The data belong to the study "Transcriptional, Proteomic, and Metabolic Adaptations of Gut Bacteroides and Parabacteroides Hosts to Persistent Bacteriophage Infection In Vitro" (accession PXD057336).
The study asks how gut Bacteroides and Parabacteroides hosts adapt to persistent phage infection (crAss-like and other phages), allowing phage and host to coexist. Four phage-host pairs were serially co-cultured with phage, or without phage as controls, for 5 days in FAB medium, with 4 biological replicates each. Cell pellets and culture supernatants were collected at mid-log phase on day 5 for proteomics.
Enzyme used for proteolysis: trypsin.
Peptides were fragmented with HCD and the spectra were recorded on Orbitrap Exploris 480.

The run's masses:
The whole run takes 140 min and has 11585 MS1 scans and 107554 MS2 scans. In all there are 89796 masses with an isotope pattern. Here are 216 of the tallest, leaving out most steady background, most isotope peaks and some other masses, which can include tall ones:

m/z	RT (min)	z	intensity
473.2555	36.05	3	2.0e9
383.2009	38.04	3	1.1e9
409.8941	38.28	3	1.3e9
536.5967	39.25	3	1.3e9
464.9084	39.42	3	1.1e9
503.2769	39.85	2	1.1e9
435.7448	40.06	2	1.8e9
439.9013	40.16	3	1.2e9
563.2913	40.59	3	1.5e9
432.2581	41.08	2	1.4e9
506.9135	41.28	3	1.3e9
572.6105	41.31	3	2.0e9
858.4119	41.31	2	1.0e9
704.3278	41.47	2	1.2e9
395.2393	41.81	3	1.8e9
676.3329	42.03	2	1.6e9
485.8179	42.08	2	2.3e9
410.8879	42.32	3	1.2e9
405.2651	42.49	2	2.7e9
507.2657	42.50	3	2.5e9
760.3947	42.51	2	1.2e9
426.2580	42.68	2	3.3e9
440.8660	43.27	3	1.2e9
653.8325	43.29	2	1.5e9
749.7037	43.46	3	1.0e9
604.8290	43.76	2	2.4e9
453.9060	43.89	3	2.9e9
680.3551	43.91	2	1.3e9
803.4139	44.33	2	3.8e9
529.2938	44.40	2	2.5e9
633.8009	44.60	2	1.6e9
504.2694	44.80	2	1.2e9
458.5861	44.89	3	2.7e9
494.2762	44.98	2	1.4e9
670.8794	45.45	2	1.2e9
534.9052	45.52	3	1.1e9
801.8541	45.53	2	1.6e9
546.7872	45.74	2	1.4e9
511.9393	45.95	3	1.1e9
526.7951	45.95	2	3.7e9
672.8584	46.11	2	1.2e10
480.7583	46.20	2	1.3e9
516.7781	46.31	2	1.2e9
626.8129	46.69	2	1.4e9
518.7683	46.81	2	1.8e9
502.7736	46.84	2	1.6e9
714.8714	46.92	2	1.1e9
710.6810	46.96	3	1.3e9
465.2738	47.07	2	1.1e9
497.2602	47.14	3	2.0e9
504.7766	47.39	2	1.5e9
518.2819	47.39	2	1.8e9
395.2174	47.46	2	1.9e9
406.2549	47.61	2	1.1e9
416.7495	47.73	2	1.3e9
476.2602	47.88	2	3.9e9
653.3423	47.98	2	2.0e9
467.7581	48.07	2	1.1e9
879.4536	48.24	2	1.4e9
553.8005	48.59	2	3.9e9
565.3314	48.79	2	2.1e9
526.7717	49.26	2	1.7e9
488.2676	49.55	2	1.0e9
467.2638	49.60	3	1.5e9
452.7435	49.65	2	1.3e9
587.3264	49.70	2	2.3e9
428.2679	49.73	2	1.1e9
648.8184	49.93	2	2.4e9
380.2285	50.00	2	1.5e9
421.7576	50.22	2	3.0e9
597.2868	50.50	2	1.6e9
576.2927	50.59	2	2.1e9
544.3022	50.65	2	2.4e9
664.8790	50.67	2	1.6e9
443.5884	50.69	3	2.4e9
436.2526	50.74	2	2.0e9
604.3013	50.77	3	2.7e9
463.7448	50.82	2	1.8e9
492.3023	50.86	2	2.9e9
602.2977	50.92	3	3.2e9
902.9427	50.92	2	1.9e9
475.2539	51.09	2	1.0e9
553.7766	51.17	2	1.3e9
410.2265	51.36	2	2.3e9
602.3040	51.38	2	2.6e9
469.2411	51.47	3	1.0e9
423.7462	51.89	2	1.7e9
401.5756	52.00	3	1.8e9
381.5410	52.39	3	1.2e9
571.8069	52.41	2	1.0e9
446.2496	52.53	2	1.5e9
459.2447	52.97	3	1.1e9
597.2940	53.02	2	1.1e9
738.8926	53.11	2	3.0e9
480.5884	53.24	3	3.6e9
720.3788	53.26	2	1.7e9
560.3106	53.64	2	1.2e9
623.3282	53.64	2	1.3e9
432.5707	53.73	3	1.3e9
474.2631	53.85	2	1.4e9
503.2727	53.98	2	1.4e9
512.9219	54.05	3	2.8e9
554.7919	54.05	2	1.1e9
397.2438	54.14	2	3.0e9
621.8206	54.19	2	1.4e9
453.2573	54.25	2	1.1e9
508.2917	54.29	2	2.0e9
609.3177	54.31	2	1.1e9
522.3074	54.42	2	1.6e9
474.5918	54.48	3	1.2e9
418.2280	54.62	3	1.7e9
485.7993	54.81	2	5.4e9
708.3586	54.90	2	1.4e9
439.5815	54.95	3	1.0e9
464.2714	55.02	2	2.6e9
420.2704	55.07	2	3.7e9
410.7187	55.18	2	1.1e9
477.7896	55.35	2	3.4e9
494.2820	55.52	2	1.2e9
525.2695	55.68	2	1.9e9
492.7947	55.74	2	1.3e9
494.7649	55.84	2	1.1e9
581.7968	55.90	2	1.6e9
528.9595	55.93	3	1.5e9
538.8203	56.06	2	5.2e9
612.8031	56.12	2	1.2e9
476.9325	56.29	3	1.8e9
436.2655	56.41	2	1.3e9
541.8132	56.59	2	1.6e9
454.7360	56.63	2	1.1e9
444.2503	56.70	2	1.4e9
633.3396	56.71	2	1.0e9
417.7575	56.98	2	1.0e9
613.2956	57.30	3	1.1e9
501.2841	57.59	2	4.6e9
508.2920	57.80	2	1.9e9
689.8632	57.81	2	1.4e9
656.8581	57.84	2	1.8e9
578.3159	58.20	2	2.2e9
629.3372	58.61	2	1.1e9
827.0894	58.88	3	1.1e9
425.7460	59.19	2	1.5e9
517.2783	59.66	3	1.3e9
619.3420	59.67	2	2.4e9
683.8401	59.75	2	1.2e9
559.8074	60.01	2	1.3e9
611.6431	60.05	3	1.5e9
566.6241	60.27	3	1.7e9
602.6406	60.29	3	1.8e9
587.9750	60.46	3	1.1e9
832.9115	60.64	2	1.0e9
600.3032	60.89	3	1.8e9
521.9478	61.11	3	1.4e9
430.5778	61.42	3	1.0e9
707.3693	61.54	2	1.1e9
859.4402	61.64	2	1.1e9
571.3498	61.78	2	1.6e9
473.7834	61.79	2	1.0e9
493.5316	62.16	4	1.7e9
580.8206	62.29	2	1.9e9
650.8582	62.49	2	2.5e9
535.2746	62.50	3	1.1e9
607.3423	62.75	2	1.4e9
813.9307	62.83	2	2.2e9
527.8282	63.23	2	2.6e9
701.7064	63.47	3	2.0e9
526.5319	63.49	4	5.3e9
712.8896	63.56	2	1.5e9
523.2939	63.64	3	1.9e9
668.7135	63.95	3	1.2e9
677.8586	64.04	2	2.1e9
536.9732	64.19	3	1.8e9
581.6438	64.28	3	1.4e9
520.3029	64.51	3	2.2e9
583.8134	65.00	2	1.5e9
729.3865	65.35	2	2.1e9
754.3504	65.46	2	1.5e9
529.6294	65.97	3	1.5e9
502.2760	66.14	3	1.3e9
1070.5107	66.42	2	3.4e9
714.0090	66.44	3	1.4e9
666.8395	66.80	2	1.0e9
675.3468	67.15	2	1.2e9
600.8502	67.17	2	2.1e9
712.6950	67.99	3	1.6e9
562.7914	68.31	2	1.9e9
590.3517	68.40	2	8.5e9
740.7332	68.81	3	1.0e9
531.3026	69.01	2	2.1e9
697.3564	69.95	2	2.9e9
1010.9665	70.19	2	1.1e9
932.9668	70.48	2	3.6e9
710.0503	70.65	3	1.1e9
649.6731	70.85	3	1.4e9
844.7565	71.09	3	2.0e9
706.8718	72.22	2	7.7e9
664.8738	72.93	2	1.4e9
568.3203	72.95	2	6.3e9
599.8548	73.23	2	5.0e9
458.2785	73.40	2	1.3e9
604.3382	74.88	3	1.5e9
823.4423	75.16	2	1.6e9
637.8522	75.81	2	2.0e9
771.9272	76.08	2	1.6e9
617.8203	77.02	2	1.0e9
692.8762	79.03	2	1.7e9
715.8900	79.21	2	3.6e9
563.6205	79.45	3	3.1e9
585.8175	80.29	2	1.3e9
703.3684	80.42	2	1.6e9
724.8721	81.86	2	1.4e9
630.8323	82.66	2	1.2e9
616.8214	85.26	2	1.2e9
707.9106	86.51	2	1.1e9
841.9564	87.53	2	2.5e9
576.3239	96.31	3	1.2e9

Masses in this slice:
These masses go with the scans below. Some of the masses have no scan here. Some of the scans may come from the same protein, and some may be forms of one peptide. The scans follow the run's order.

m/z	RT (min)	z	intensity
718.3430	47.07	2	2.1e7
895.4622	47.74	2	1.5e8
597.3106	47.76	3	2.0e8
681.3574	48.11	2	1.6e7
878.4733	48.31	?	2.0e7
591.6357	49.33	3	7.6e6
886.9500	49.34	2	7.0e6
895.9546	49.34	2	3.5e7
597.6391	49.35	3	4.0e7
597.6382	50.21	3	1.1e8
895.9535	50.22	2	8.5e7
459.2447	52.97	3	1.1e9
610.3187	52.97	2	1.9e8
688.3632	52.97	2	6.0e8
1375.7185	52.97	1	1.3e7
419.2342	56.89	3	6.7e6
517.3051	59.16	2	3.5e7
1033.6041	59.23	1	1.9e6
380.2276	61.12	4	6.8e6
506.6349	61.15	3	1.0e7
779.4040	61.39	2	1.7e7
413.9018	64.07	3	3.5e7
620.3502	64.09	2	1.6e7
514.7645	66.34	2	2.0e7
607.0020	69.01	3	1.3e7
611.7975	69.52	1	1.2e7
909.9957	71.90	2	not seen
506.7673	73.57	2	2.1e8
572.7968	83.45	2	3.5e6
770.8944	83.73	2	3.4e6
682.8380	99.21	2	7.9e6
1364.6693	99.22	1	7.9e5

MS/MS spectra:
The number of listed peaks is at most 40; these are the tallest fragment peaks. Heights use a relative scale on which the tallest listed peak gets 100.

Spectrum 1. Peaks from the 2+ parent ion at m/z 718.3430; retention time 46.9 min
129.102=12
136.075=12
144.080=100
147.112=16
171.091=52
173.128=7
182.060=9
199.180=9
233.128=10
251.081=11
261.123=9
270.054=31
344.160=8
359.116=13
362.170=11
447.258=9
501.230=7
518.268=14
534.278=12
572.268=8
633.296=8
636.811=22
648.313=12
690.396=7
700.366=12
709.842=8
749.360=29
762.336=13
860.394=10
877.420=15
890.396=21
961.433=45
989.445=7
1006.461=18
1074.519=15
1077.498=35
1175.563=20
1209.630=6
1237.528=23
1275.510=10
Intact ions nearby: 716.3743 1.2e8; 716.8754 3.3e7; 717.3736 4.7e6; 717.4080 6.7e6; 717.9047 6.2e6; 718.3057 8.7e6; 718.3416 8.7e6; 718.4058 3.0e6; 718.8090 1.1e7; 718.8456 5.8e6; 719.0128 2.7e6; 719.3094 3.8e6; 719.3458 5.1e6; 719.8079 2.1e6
Peptide: YPTIAQEN[+0.9840]GTQGR, confident, 99%
Labelled peaks: 136.075 immonium Y, 233.128 a2, 261.123 b2, 344.160 b3-H2O, 362.170 b3, 518.268 y5, 633.296 y6, 636.811 y12++, 762.336 y7, 890.396 y8, 961.433 y9, 1074.519 y10, 1175.563 y11

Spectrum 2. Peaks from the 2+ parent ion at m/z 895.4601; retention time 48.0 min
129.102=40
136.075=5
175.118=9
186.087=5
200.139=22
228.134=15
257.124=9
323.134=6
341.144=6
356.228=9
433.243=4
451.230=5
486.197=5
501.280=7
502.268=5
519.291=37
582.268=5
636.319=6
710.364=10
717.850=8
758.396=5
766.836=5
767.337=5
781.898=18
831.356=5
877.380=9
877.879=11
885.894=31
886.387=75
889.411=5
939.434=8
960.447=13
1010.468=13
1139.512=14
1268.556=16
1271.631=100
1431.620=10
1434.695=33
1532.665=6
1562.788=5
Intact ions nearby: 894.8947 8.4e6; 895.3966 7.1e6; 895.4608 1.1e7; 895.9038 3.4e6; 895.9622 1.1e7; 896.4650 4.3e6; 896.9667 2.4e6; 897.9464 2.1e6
Peptide: NIKYPTIAQENGTQGR, fairly confident, 90%
Labelled peaks: 136.075 immonium Y, 175.118 y1, 200.139 a2, 228.134 b2, 356.228 b3, 501.280 b4-H2O, 502.268 b4-NH3, 519.291 b4, 636.319 y12++, 717.850 y13++, 781.898 y14++, 889.411 y8, 960.447 y9, 1271.631 y12, 1434.695 y13, 1562.788 y14
Probable second peptide in the scan: QGATYEEANDKMFER (2+), giving 186.087 b2, 257.124 b3, 451.230 y3, 582.268 y4, 710.364 y5, 939.434 y7, 1010.468 y8, 1139.512 y9, 1268.556 y10, 1431.620 y11, 1532.665 y12

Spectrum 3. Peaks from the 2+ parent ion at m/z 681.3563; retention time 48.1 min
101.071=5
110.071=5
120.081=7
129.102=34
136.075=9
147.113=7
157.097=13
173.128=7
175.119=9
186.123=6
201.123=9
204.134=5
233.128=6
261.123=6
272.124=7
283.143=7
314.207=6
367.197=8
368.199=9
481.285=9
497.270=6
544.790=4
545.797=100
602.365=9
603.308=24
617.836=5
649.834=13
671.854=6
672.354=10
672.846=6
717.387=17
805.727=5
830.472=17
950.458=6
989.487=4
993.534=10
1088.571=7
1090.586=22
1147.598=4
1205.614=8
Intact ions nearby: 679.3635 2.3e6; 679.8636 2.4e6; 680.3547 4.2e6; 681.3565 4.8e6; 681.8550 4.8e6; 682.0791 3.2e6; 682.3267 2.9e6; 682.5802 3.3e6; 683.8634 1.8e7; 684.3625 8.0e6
Peptide: GVDPYLDKEAVR, confident, 99%
Labelled peaks: 129.102 a2, 136.075 immonium Y, 157.097 b2, 175.119 y1, 233.128 internal PY-CO, 261.123 internal PY, 272.124 b3, 497.270 y8++, 545.797 y9++, 602.365 y5, 603.308 y10++, 672.354 precursor-H2O++, 672.846 precursor-NH3++, 717.387 y6, 830.472 y7, 993.534 y8, 1090.586 y9, 1205.614 y10

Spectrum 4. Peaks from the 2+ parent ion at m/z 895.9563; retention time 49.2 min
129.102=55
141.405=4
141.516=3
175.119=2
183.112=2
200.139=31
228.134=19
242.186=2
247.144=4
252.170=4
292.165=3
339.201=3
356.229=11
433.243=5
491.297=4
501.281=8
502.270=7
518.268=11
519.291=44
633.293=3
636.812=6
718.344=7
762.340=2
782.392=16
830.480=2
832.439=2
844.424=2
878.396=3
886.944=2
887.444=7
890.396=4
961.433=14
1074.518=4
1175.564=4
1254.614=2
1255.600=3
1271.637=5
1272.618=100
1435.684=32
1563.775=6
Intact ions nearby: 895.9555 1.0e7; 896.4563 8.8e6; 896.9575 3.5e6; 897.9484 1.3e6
Against scan 2, this peptide measures about 0.99 Da heavier. Recurring here: scan 2's b2, b3, b4 and y1. Shifted by that mass, divided by the ion's charge: that scan's y8 to 890.396, y9 to 961.433, y12 to 1272.618, y12++ to 636.812, y13 to 1435.684.
Peptide: NIKYPTIAQEN[+0.9840]GTQGR, confident, 99%
Labelled peaks: 175.119 y1, 200.139 a2, 228.134 b2, 242.186 internal IK, 292.165 internal KY, 339.201 b3-NH3, 356.229 b3, 491.297 a4, 501.281 b4-H2O, 502.270 b4-NH3, 518.268 y5, 519.291 b4, 633.293 y6, 636.812 y12++, 718.344 y13++, 762.340 y7, 782.392 y14++, 830.480 b7, 886.944 precursor-H2O++, 887.444 precursor-NH3++, 890.396 y8, 961.433 y9, 1074.518 y10, 1175.564 y11, 1254.614 y12-H2O, 1255.600 y12-NH3, 1272.618 y12, 1435.684 y13, 1563.775 y14

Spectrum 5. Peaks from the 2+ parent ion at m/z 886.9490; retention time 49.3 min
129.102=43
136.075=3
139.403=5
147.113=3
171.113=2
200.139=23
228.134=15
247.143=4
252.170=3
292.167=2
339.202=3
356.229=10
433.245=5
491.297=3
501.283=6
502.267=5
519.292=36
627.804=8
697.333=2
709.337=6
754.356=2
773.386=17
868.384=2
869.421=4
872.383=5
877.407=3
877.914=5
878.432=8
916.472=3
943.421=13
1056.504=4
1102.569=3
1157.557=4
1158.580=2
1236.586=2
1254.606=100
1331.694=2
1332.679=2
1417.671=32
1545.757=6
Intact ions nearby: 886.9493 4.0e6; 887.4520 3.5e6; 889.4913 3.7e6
Peptide: NIKYPTIAQEN[-17.0265]GTQGR, doubtful, 15%; NIKYPTIAQENGTQ[-17.0265]GR, doubtful, 10%; NIKYPTIAQ[-17.0265]ENGTQGR, doubtful, 10%
Labelled peaks (top candidate): 136.075 immonium Y, 200.139 a2, 228.134 b2, 292.167 internal KY, 339.202 b3-NH3, 356.229 b3, 491.297 a4, 501.283 b4-H2O, 502.267 b4-NH3, 519.292 b4, 627.804 y12++, 709.337 y13++, 773.386 y14++, 872.383 y8, 878.432 precursor-NH3++, 943.421 y9, 1056.504 y10, 1157.557 y11, 1236.586 y12-H2O, 1254.606 y12, 1417.671 y13, 1545.757 y14

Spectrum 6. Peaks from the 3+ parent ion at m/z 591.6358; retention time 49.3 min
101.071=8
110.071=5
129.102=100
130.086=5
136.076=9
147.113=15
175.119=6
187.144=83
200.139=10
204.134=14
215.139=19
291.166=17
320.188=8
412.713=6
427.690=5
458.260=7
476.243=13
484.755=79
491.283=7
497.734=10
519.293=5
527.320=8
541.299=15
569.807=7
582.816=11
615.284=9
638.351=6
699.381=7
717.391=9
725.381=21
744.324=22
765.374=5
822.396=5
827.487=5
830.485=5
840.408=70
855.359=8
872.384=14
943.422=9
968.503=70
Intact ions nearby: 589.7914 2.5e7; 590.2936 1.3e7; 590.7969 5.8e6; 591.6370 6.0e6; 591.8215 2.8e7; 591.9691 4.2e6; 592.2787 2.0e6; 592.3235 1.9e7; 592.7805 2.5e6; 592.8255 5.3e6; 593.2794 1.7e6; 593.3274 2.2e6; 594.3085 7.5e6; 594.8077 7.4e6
Peptide: NIKYPTIAQEN[-17.0265]GTQGR, doubtful, 25%; NIKYPTIAQENGTQ[-17.0265]GR, doubtful, 15%
Labelled peaks (top candidate): 101.071 immonium Q, 136.076 immonium Y, 175.119 y1, 200.139 a2, 427.690 y8-H2O++, 519.293 b4, 615.284 y6, 699.381 b6-H2O, 717.391 b6, 744.324 y7, 855.359 y8-NH3, 872.384 y8, 943.422 y9

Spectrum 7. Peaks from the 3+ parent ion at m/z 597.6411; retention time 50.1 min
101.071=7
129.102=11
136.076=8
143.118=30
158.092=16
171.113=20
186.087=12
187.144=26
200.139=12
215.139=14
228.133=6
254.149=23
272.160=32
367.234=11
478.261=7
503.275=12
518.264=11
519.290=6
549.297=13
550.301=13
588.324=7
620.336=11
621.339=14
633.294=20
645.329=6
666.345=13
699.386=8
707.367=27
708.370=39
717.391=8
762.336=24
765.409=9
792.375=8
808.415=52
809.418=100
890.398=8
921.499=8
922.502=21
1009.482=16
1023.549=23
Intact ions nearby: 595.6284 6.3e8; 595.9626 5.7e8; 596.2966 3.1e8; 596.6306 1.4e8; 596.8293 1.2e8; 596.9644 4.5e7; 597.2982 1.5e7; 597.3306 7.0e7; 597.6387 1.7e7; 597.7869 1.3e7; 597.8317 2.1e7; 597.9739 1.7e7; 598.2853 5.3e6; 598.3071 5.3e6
The same neutral mass as scan 4, in a different charge state. Shared peaks include that scan's b2, b4, y5, y6, y7 and y8.
Peptide: NIKYPTIAQEN[+0.9840]GTQGR, fairly confident, 90%
Labelled peaks: 101.071 immonium Q, 136.076 immonium Y, 158.092 y1-NH3, 200.139 a2, 228.133 b2, 518.264 y5, 519.290 b4, 633.294 y6, 699.386 b6-H2O, 717.391 b6, 762.336 y7, 890.398 y8

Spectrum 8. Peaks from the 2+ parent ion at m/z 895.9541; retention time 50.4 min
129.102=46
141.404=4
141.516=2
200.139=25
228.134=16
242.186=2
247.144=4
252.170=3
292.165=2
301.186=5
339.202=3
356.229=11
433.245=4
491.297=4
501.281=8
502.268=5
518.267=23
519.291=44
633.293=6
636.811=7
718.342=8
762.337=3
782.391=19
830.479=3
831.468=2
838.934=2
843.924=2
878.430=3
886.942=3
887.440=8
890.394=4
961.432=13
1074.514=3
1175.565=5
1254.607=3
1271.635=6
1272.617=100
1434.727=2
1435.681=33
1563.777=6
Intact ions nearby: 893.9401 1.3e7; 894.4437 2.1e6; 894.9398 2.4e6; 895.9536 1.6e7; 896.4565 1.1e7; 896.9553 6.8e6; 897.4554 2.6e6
Same precursor as scan 4. The peaks in common include that scan's y10, y11, y12, y12++, y13, y13++, y14 and y14++.
Peptide: NIKYPTIAQEN[+0.9840]GTQGR, confident, 99%
Labelled peaks: 200.139 a2, 228.134 b2, 242.186 internal IK, 292.165 internal KY, 339.202 b3-NH3, 356.229 b3, 491.297 a4, 501.281 b4-H2O, 502.268 b4-NH3, 518.267 y5, 519.291 b4, 633.293 y6, 636.811 y12++, 718.342 y13++, 762.337 y7, 782.391 y14++, 830.479 b7, 838.934 y15++, 886.942 precursor-H2O++, 887.440 precursor-NH3++, 890.394 y8, 961.432 y9, 1074.514 y10, 1175.565 y11, 1254.607 y12-H2O, 1272.617 y12, 1435.681 y13, 1563.777 y14

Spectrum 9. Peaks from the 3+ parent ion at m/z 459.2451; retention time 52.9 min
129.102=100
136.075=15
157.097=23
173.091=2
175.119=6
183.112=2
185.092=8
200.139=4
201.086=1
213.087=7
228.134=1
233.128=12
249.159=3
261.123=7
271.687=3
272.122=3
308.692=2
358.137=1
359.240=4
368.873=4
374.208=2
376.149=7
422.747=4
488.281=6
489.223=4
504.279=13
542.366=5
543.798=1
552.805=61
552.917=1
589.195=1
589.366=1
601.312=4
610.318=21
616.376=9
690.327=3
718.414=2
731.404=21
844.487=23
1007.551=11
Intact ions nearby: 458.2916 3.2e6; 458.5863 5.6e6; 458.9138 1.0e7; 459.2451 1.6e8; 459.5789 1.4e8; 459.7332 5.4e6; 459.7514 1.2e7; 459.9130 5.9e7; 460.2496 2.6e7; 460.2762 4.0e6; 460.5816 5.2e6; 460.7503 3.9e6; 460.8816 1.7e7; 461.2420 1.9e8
Peptide: GVDPYLDKEALR, confident, 98%
Labelled peaks: 129.102 a2, 136.075 immonium Y, 157.097 b2, 173.091 internal EA-CO, 175.119 y1, 185.092 internal DP-CO, 201.086 internal EA, 213.087 internal DP, 233.128 internal PY-CO, 261.123 internal PY, 272.122 b3, 308.692 y5++, 359.240 y3, 368.873 y9+++, 374.208 internal PYL, 376.149 internal DPY, 422.747 y7++, 488.281 y4, 504.279 y8++, 543.798 y9-H2O++, 552.805 y9++, 601.312 b11++, 610.318 y10++, 616.376 y5, 731.404 y6, 844.487 y7, 1007.551 y8

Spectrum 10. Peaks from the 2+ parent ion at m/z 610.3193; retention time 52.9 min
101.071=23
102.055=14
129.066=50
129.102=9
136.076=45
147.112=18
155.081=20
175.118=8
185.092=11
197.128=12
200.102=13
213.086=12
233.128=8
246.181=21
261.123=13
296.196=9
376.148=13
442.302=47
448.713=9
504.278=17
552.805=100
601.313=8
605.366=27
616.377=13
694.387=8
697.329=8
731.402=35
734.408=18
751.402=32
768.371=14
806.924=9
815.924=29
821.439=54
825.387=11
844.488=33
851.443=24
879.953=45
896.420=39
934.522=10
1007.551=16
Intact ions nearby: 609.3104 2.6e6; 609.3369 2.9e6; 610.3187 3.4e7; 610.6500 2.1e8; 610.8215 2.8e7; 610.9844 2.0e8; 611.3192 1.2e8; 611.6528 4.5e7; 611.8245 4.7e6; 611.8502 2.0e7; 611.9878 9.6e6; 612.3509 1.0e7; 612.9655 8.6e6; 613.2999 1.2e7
Against scan 9, the neutral mass is about 156.09 Da lighter. The two peak together, so the shorter may have broken off the longer in the ion source. Recurring here: scan 9's y1, y5, y6, y7, y8, y8++ and y9++.
Peptide: DPYLDKEALR, confident, 98%
Labelled peaks: 102.055 immonium E, 136.076 immonium Y, 175.118 y1, 185.092 a2, 213.086 b2, 376.148 b3, 504.278 y8++, 552.805 y9++, 601.313 precursor-H2O++, 616.377 y5, 731.402 y6, 844.488 y7, 1007.551 y8

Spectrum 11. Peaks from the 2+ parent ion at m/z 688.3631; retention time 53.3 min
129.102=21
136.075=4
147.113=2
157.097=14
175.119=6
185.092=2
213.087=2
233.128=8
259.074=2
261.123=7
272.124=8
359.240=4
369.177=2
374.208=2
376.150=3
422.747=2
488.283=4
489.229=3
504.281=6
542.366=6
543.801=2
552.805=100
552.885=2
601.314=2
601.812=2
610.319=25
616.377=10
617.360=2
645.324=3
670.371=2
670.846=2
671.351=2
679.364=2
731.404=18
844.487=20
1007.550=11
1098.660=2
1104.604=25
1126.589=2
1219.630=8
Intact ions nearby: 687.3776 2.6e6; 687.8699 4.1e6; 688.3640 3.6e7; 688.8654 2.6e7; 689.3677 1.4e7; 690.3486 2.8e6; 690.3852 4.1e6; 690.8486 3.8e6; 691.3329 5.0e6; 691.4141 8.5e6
The same neutral mass as scan 9, at another charge and at about the same time. Shared peaks include scan 9's y5, y6, y7, y7++, y8, y8++, y9++ and y10++.
Peptide: GVDPYLDKEALR, confident, 98%
Labelled peaks: 129.102 a2, 136.075 immonium Y, 157.097 b2, 175.119 y1, 185.092 internal DP-CO, 213.087 internal DP, 233.128 internal PY-CO, 261.123 internal PY, 272.124 b3, 359.240 y3, 369.177 b4, 374.208 internal PYL, 376.150 internal DPY, 422.747 y7++, 488.283 y4, 504.281 y8++, 543.801 y9-H2O++, 552.805 y9++, 601.314 b11++, 601.812 b11++ M+1, 610.319 y10++, 616.377 y5, 645.324 b6, 679.364 precursor-H2O++, 731.404 y6, 844.487 y7, 1007.550 y8, 1104.604 y9, 1219.630 y10

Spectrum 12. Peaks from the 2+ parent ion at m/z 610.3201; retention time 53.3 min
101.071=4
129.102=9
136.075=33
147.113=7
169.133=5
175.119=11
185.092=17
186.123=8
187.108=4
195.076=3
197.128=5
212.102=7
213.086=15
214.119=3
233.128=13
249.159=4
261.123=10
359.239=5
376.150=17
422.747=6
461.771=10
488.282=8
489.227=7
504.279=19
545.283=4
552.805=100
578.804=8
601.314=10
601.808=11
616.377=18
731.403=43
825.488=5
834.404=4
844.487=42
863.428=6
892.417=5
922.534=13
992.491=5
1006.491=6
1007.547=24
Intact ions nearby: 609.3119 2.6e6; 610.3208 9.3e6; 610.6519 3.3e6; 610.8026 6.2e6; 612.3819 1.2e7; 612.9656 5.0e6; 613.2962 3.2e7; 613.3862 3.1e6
Same precursor as scan 10 and at about the same time. The peaks in common include scan 10's b3, y1, y5, y6, y7, y8, y8++ and y9++.
Peptide: DPYLDKEALR, confident, 98%
Labelled peaks: 136.075 immonium Y, 175.119 y1, 185.092 a2, 195.076 b2-H2O, 213.086 b2, 233.128 internal PY-CO, 261.123 internal PY, 359.239 y3, 376.150 b3, 422.747 y7++, 488.282 y4, 504.279 y8++, 552.805 y9++, 601.314 precursor-H2O++, 601.808 precursor-NH3++, 616.377 y5, 731.403 y6, 844.487 y7, 1007.547 y8

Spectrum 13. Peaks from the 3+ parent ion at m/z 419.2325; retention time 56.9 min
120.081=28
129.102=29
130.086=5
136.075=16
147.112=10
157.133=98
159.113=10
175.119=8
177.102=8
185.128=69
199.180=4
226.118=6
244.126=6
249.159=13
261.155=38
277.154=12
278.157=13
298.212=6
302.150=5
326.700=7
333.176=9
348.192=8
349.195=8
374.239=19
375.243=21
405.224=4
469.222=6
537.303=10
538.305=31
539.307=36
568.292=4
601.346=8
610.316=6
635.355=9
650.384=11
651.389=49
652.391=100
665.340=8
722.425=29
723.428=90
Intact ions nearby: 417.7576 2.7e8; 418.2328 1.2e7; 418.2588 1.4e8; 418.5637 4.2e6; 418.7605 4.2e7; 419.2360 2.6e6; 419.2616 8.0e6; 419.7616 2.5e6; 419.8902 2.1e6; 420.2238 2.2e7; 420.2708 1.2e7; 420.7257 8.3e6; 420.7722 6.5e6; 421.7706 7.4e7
Peptide: VKYTVPVM[+15.9949]FR, fairly confident, 90%
Labelled peaks: 120.081 immonium F, 136.075 immonium Y, 175.119 y1, 333.176 y5++, 405.224 y3-CH4SO, 469.222 y3, 568.292 y4, 601.346 y5-CH4SO, 665.340 y5

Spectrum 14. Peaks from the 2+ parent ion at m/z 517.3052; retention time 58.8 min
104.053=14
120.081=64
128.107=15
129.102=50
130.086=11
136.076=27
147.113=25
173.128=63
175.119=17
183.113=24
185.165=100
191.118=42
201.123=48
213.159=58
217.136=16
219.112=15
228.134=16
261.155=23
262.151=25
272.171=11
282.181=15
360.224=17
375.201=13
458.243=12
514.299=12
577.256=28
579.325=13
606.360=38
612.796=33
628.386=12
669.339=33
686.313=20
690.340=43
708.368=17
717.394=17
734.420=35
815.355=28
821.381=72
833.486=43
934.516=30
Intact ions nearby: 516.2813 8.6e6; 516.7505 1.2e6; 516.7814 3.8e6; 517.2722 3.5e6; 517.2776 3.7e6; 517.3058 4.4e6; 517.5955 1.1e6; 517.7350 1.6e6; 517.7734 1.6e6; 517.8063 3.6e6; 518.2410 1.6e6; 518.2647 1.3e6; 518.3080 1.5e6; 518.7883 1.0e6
Peptide: VTVQFVVNK, confident, 99%
Labelled peaks: 120.081 immonium F, 129.102 y1-H2O, 130.086 y1-NH3, 147.113 y1, 173.128 a2, 183.113 b2-H2O, 201.123 b2, 261.155 y2, 282.181 b3-H2O, 360.224 y3, 375.201 internal VQF, 606.360 y5, 717.394 y6-NH3, 734.420 y6, 833.486 y7

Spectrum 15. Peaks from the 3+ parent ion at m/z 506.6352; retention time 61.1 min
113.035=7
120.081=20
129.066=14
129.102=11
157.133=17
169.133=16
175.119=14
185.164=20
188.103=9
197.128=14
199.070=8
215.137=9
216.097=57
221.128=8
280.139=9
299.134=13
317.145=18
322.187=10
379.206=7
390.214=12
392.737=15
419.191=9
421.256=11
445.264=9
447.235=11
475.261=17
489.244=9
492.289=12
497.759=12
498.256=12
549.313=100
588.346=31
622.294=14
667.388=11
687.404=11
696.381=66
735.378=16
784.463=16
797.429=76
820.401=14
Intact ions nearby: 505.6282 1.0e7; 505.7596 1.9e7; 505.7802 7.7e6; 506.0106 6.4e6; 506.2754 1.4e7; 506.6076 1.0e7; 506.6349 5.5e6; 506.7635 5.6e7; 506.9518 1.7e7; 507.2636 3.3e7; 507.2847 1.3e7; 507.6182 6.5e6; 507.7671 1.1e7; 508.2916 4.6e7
Peptide: AIPTLYLLDKDKK, tentative, 60%
Labelled peaks: 129.102 y1-H2O, 157.133 a2, 421.256 y7-H2O++, 445.264 y11+++, 667.388 y11++
Probable second peptide in the scan: TNTFGAVFR (2+), giving 175.119 y1, 216.097 b2, 317.145 b3, 322.187 y2, 492.289 y4, 549.313 y5, 696.381 y6, 797.429 y7

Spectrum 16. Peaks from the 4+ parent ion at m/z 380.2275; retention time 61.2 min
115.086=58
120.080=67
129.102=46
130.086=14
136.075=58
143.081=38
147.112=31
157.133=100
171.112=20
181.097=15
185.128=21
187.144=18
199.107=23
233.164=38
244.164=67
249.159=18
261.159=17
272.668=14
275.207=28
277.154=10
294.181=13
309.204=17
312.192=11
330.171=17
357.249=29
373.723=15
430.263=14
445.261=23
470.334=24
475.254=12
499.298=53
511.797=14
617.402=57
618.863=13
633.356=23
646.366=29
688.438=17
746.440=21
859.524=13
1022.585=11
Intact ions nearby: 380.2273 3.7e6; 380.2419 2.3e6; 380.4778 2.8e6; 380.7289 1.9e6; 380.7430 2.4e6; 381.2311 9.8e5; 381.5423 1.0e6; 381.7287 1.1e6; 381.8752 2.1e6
Peptide: AIPTLYLLDKDKK, confident, 99%
Labelled peaks: 129.102 y1-H2O, 130.086 y1-NH3, 136.075 immonium Y, 147.112 y1, 157.133 a2, 185.128 b2, 275.207 y2, 294.181 internal IPT-H2O, 312.192 internal IPT, 373.723 y6++, 430.263 y7++, 445.261 y11+++, 475.254 internal PTLY, 511.797 y8++, 618.863 y10++, 633.356 y5, 746.440 y6, 859.524 y7, 1022.585 y8
Probable second peptide in the scan: AAFILPK (2+), giving 143.081 b2, 244.164 y2, 357.249 y3, 470.334 y4, 617.402 y5, 688.438 y6

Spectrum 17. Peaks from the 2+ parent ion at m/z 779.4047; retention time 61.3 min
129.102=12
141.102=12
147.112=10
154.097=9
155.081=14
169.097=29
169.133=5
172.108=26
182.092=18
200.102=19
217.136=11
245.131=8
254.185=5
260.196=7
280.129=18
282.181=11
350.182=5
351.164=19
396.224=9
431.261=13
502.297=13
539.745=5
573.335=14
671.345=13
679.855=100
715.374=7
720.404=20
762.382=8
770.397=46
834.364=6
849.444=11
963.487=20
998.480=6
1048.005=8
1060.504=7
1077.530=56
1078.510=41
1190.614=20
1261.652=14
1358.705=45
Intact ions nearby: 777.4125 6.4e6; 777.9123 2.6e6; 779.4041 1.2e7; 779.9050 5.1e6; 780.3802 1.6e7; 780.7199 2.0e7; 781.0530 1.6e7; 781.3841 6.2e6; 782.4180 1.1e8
Peptide: QAPAINNEFAAGNLK, confident, 99%
Labelled peaks: 129.102 y1-H2O, 141.102 internal AP-CO, 147.112 y1, 169.097 internal AP, 172.108 a2, 182.092 b2-H2O, 200.102 b2, 260.196 y2, 280.129 b3-NH3, 282.181 internal PAI, 350.182 b4-H2O, 351.164 b4-NH3, 396.224 internal PAIN, 431.261 y4, 502.297 y5, 573.335 y6, 671.345 y13-NH3++, 679.855 y13++, 715.374 y14++, 720.404 y7, 770.397 precursor-H2O++, 849.444 y8, 963.487 y9, 1060.504 y10-NH3, 1077.530 y10, 1190.614 y11, 1261.652 y12, 1358.705 y13

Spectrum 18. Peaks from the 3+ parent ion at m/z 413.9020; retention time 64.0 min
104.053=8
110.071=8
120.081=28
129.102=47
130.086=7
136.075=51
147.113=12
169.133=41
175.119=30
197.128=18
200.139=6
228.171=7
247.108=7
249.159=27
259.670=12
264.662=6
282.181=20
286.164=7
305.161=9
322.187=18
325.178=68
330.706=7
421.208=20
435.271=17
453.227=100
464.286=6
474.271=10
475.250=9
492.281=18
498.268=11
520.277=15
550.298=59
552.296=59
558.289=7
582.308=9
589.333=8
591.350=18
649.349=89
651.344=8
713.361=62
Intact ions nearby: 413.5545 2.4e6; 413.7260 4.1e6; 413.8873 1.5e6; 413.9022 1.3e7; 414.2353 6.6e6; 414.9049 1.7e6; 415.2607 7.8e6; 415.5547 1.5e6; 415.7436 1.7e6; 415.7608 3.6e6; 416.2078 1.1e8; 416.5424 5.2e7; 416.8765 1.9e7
Compared with scan 13, the neutral mass is about 15.99 Da lighter. Recurring here: scan 13's y1. Moved by the same mass, divided by the ion's charge: that scan's y3 to 453.227, y4 to 552.296, y5 to 649.349, y5++ to 325.178.
Peptide: VKYTVPVMFR, confident, 99%
Labelled peaks: 104.053 immonium M, 120.081 immonium F, 136.075 immonium Y, 169.133 internal VP-CO, 175.119 y1, 197.128 internal VP, 228.171 b2, 305.161 y2-NH3, 322.187 y2, 325.178 y5++, 453.227 y3, 464.286 a4, 474.271 b4-H2O, 475.250 b4-NH3, 492.281 b4, 552.296 y4, 591.350 b5, 649.349 y5

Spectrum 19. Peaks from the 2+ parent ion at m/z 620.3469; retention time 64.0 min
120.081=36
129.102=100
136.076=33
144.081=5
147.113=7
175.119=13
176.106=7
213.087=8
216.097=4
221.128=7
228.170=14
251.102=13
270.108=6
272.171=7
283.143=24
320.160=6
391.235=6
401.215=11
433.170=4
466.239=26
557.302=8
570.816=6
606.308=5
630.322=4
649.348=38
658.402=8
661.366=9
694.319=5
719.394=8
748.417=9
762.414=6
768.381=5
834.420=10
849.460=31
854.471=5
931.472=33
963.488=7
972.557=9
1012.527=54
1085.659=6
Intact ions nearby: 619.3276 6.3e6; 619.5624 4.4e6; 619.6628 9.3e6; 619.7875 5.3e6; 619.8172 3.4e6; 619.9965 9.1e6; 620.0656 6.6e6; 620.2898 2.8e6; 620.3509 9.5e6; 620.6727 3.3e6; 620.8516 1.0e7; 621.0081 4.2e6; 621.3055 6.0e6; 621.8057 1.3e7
Same neutral mass as scan 18, in a different charge state and at about the same time. The peaks in common include that scan's b2, y1 and y5.
Peptide: VKYTVPVMFR, confident, 99%
Labelled peaks: 120.081 immonium F, 136.076 immonium Y, 175.119 y1, 228.170 b2, 391.235 b3, 570.816 y9++, 649.348 y5, 748.417 y6, 849.460 y7, 1012.527 y8
Probable second peptide in the scan: DYNSTFIPER (2+), giving 401.215 y3, 661.366 y5, 762.414 y6, 963.488 y8

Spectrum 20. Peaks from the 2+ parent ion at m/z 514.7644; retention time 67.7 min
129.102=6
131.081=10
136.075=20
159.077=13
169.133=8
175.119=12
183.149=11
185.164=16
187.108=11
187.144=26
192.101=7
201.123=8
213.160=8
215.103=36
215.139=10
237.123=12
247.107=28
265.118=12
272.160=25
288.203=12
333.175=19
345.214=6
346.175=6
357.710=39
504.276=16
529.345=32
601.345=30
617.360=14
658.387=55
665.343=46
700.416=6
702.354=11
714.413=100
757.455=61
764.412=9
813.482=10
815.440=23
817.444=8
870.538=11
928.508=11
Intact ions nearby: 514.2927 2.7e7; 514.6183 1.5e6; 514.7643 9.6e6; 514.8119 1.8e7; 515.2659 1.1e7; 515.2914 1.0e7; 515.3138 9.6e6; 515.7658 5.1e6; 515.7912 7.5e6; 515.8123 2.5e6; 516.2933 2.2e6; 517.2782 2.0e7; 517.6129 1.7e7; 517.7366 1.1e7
Against scan 13, the neutral mass is about 227.16 Da lighter. Shared peaks include that scan's y1, y5 and y5++.
Peptide: YTVPVM[+15.9949]FR, fairly confident, 90%
Labelled peaks: 136.075 immonium Y, 175.119 y1, 237.123 a2, 247.107 b2-H2O, 265.118 b2, 333.175 y5++, 346.175 b3-H2O, 601.345 y5-CH4SO, 665.343 y5, 700.416 y6-CH4SO, 764.412 y6
Probable second peptide in the scan: VDVPLSELR (2+), giving 215.103 b2, 288.203 y2, 504.276 y4, 617.360 y5, 714.413 y6, 813.482 y7, 928.508 y8

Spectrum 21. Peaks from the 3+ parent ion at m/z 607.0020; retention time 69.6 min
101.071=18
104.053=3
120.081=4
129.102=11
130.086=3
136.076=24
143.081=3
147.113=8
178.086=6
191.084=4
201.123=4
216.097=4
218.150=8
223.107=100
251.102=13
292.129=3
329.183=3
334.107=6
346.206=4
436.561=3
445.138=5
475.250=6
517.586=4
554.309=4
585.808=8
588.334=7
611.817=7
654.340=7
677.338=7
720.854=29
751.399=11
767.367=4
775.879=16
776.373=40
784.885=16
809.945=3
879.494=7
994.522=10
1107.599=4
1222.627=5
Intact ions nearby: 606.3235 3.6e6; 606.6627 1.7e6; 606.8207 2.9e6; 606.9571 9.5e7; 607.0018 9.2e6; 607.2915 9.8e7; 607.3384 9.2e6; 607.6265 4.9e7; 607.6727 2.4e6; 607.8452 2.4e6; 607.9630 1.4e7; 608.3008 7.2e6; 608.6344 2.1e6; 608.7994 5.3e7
Peptide: VTVQFVVNKDGSIVDAK, tentative, 60%
Labelled peaks: 101.071 immonium Q, 120.081 immonium F, 129.102 y1-H2O, 130.086 y1-NH3, 147.113 y1, 201.123 b2, 218.150 y2, 585.808 b11-NH3++, 751.399 y14-H2O++, 809.945 y15++
Probable second peptide in the scan: SYQSMDIDKYIEQAK (3+), giving 251.102 b2, 346.206 y3, 475.250 y4, 588.334 y5, 879.494 y7, 994.522 y8, 1107.599 y9, 1222.627 y10

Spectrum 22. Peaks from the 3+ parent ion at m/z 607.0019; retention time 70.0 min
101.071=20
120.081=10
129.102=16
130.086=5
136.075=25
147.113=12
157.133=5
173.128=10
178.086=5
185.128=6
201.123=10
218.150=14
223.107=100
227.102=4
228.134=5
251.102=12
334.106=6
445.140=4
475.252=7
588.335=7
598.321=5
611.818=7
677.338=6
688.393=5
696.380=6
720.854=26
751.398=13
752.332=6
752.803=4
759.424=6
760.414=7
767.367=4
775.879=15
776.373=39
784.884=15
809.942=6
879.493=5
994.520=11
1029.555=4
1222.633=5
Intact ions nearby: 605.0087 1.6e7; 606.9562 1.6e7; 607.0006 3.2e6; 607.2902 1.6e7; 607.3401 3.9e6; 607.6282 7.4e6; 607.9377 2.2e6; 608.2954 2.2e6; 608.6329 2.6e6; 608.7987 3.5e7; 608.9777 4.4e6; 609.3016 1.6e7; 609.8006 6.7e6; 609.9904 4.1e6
Peptide: VTVQFVVNKDGSIVDAK, fairly confident, 90%
Labelled peaks: 101.071 immonium Q, 120.081 immonium F, 129.102 y1-H2O, 130.086 y1-NH3, 147.113 y1, 173.128 a2, 201.123 b2, 218.150 y2, 696.380 y13++, 751.398 y14-H2O++, 760.414 y14++, 809.942 y15++
Probable second peptide in the scan: SYQSMDIDKYIEQAK (3+), giving 251.102 b2, 475.252 y4, 588.335 y5, 879.493 y7, 994.520 y8, 1222.633 y10

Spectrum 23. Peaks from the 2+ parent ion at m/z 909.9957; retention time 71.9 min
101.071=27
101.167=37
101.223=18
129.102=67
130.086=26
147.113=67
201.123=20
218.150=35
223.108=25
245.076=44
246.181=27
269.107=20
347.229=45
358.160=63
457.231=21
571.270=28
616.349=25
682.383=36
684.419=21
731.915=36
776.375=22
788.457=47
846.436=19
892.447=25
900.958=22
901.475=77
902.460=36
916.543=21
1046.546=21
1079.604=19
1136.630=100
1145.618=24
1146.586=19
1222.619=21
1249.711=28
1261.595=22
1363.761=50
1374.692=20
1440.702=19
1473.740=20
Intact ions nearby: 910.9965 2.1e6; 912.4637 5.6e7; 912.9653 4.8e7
The same neutral mass as scan 22, at another charge, but 2 min later. Recurring here: that scan's b2, y1 and y2.
Peptide: VTVQFVVNKDGSIVDAK, fairly confident, 85%
Labelled peaks: 101.071 immonium Q, 129.102 y1-H2O, 130.086 y1-NH3, 147.113 y1, 201.123 b2, 218.150 y2, 1046.546 y10, 1145.618 y11
Probable second peptide in the scan: EDIVNLGYKNDIVTVK (2+), giving 245.076 b2, 246.181 y2, 347.229 y3, 358.160 b3, 457.231 b4, 571.270 b5, 916.543 y8, 1079.604 y9, 1136.630 y10, 1249.711 y11, 1363.761 y12, 1374.692 b12

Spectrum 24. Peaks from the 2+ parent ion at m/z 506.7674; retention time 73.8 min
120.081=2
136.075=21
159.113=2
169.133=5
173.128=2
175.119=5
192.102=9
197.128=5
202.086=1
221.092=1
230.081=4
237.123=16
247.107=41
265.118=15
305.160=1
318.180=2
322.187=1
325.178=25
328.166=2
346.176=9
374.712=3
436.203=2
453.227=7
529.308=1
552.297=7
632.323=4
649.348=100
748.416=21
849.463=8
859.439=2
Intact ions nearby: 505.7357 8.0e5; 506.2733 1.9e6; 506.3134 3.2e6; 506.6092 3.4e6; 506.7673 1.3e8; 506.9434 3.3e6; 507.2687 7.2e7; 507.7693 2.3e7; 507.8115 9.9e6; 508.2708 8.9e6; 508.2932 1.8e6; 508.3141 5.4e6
Relative to scan 20, this peptide measures about 15.99 Da lighter. The peaks in common include that scan's b2 and y1. Shifted by that mass, divided by the ion's charge: that scan's y5 to 649.348, y5++ to 325.178, y6 to 748.416.
Peptide: YTVPVMFR, confident, 99%
Labelled peaks: 120.081 immonium F, 136.075 immonium Y, 169.133 internal VP-CO, 175.119 y1, 197.128 internal VP, 237.123 a2, 247.107 b2-H2O, 265.118 b2, 305.160 y2-NH3, 322.187 y2, 325.178 y5++, 328.166 internal PVM, 346.176 b3-H2O, 374.712 y6++, 436.203 y3-NH3, 453.227 y3, 552.297 y4, 632.323 y5-NH3, 649.348 y5, 748.416 y6, 849.463 y7

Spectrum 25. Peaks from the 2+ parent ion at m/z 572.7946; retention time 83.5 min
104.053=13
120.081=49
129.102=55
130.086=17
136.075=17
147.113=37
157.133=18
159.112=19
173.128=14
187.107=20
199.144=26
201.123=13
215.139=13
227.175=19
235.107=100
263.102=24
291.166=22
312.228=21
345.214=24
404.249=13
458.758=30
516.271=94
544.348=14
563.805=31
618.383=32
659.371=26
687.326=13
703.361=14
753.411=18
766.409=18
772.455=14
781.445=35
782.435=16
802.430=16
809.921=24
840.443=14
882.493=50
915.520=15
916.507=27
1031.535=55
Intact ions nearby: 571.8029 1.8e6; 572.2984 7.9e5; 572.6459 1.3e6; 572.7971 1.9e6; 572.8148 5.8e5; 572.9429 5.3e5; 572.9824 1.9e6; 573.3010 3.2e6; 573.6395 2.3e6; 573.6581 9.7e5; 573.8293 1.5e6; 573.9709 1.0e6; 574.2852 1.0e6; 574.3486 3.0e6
Peptide: DFTYTLLSGK, confident, 99%
Labelled peaks: 120.081 immonium F, 129.102 y1-H2O, 130.086 y1-NH3, 136.075 immonium Y, 147.113 y1, 187.107 y2-NH3, 235.107 a2, 263.102 b2, 291.166 y3, 404.249 y4, 618.383 y6, 781.445 y7, 882.493 y8

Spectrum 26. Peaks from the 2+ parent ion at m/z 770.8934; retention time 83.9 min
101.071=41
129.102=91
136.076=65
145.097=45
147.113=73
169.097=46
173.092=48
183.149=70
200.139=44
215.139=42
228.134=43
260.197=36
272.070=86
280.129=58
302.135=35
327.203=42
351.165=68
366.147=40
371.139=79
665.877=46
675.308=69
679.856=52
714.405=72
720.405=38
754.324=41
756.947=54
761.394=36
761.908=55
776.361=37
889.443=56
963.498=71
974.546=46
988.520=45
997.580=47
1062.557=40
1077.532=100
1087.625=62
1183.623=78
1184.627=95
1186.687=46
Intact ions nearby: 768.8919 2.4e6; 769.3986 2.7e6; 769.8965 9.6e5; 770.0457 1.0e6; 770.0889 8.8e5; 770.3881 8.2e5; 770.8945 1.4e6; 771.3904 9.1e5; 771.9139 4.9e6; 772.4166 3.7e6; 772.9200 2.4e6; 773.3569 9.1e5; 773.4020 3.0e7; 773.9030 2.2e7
Compared with scan 17, this peptide measures about 17.02 Da lighter. Shared peaks include scan 17's y1, y2, y7, y9, y10 and y13++.
Peptide: [-17.0265]-QAPAINNEFAAGNLK, confident, 99%
Labelled peaks: 101.071 immonium Q, 129.102 y1-H2O, 147.113 y1, 260.197 y2, 280.129 b3, 351.165 b4, 675.308 b7-NH3, 679.856 y13++, 720.405 y7, 963.498 y9, 1077.532 y10

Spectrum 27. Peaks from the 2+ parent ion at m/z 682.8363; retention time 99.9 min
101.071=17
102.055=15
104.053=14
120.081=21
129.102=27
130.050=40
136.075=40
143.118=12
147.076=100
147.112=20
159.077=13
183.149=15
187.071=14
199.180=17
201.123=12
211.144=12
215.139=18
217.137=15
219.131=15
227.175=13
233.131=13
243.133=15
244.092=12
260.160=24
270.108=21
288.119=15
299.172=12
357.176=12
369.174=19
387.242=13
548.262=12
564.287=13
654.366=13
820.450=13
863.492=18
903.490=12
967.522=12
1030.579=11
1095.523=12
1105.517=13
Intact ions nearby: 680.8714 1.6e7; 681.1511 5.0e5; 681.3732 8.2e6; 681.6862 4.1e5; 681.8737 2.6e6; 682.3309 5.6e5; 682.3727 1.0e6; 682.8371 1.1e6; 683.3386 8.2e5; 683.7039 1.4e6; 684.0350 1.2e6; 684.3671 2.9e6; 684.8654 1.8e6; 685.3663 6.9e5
Peptide: DATVAQIDQYLQ, fairly confident, 90%
Labelled peaks: 101.071 immonium Q, 130.050 y1-NH3, 136.075 immonium Y, 147.076 y1, 159.077 a2, 187.071 b2, 201.123 internal TV, 243.133 y2-NH3, 244.092 internal DQ, 260.160 y2, 270.108 b3-H2O, 288.119 b3, 299.172 internal VAQ, 357.176 internal QID, 369.174 b4-H2O, 1105.517 b10

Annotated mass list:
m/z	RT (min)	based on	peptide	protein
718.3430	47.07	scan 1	YPTIAQEN[+0.9840]GTQGR	TonB-dependent receptor (A0A139KNW7)
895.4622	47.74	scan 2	NIKYPTIAQENGTQGR	TonB-dependent receptor (A0A139KNW7)
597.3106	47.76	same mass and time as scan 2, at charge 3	NIKYPTIAQENGTQGR	TonB-dependent receptor (A0A139KNW7)
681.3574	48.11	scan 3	GVDPYLDKEAVR	a variant or close relative of TonB-dependent receptor (A0A139KNW7)
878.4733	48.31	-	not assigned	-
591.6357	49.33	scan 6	NIKYPTIAQEN[-17.0265]GTQGR (only a guess)	TonB-dependent receptor (A0A139KNW7), if the peptide is right
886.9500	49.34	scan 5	NIKYPTIAQEN[-17.0265]GTQGR (only a guess)	TonB-dependent receptor (A0A139KNW7), if the peptide is right
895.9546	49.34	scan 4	NIKYPTIAQEN[+0.9840]GTQGR	TonB-dependent receptor (A0A139KNW7)
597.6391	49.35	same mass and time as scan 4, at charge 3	NIKYPTIAQEN[+0.9840]GTQGR	TonB-dependent receptor (A0A139KNW7)
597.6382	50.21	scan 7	NIKYPTIAQEN[+0.9840]GTQGR	TonB-dependent receptor (A0A139KNW7)
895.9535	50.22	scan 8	NIKYPTIAQEN[+0.9840]GTQGR	TonB-dependent receptor (A0A139KNW7)
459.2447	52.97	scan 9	GVDPYLDKEALR	TonB-dependent receptor (A0A139KNW7)
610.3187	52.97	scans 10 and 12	DPYLDKEALR	TonB-dependent receptor (A0A139KNW7)
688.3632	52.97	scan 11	GVDPYLDKEALR	TonB-dependent receptor (A0A139KNW7)
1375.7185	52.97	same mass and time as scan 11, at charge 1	GVDPYLDKEALR	TonB-dependent receptor (A0A139KNW7)
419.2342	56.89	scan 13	VKYTVPVM[+15.9949]FR	TonB-dependent receptor (A0A139KNW7)
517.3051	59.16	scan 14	VTVQFVVNK	TonB-dependent receptor (A0A139KNW7)
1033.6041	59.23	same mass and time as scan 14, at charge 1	VTVQFVVNK	TonB-dependent receptor (A0A139KNW7)
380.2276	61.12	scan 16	AIPTLYLLDKDKK	DUF5106 domain-containing protein (A0A415MTT2)
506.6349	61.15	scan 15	AIPTLYLLDKDKK (uncertain)	DUF5106 domain-containing protein (A0A415MTT2), if the peptide is right
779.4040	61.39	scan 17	QAPAINNEFAAGNLK	DUF5106 domain-containing protein (A0A415MTT2)
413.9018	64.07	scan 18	VKYTVPVMFR	TonB-dependent receptor (A0A139KNW7)
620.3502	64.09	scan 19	VKYTVPVMFR	TonB-dependent receptor (A0A139KNW7)
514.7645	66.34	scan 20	YTVPVM[+15.9949]FR	TonB-dependent receptor (A0A139KNW7)
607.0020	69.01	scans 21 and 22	VTVQFVVNKDGSIVDAK	TonB-dependent receptor (A0A139KNW7)
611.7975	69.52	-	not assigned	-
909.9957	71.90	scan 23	VTVQFVVNKDGSIVDAK	TonB-dependent receptor (A0A139KNW7)
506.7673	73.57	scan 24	YTVPVMFR	TonB-dependent receptor (A0A139KNW7)
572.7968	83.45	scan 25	DFTYTLLSGK	DUF5106 domain-containing protein (A0A415MTT2)
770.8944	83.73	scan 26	[-17.0265]-QAPAINNEFAAGNLK	DUF5106 domain-containing protein (A0A415MTT2)
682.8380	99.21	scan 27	DATVAQIDQYLQ	DUF5106 domain-containing protein (A0A415MTT2)
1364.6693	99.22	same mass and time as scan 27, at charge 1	DATVAQIDQYLQ	DUF5106 domain-containing protein (A0A415MTT2)

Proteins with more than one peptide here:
- Scans 1, 2, 3, 4, 7, 8, 9, 10, 11, 12, 13, 14, 18, 19, 20, 22, 23 and 24: 9 peptides of TonB-dependent receptor (HMPREF2531_05183, A0A139KNW7, Bacteroides intestinalis) or of its close relatives. Scans 5, 6 and 21 may belong here too.
- Scans 16, 17, 25, 26 and 27: 4 peptides of DUF5106 domain-containing protein (DWZ95_23685, A0A415MTT2, Bacteroides intestinalis). These scans cover residues 180-189, 222-236, 280-292 and 297-308 of its 308 residues. Scan 15 may belong here too.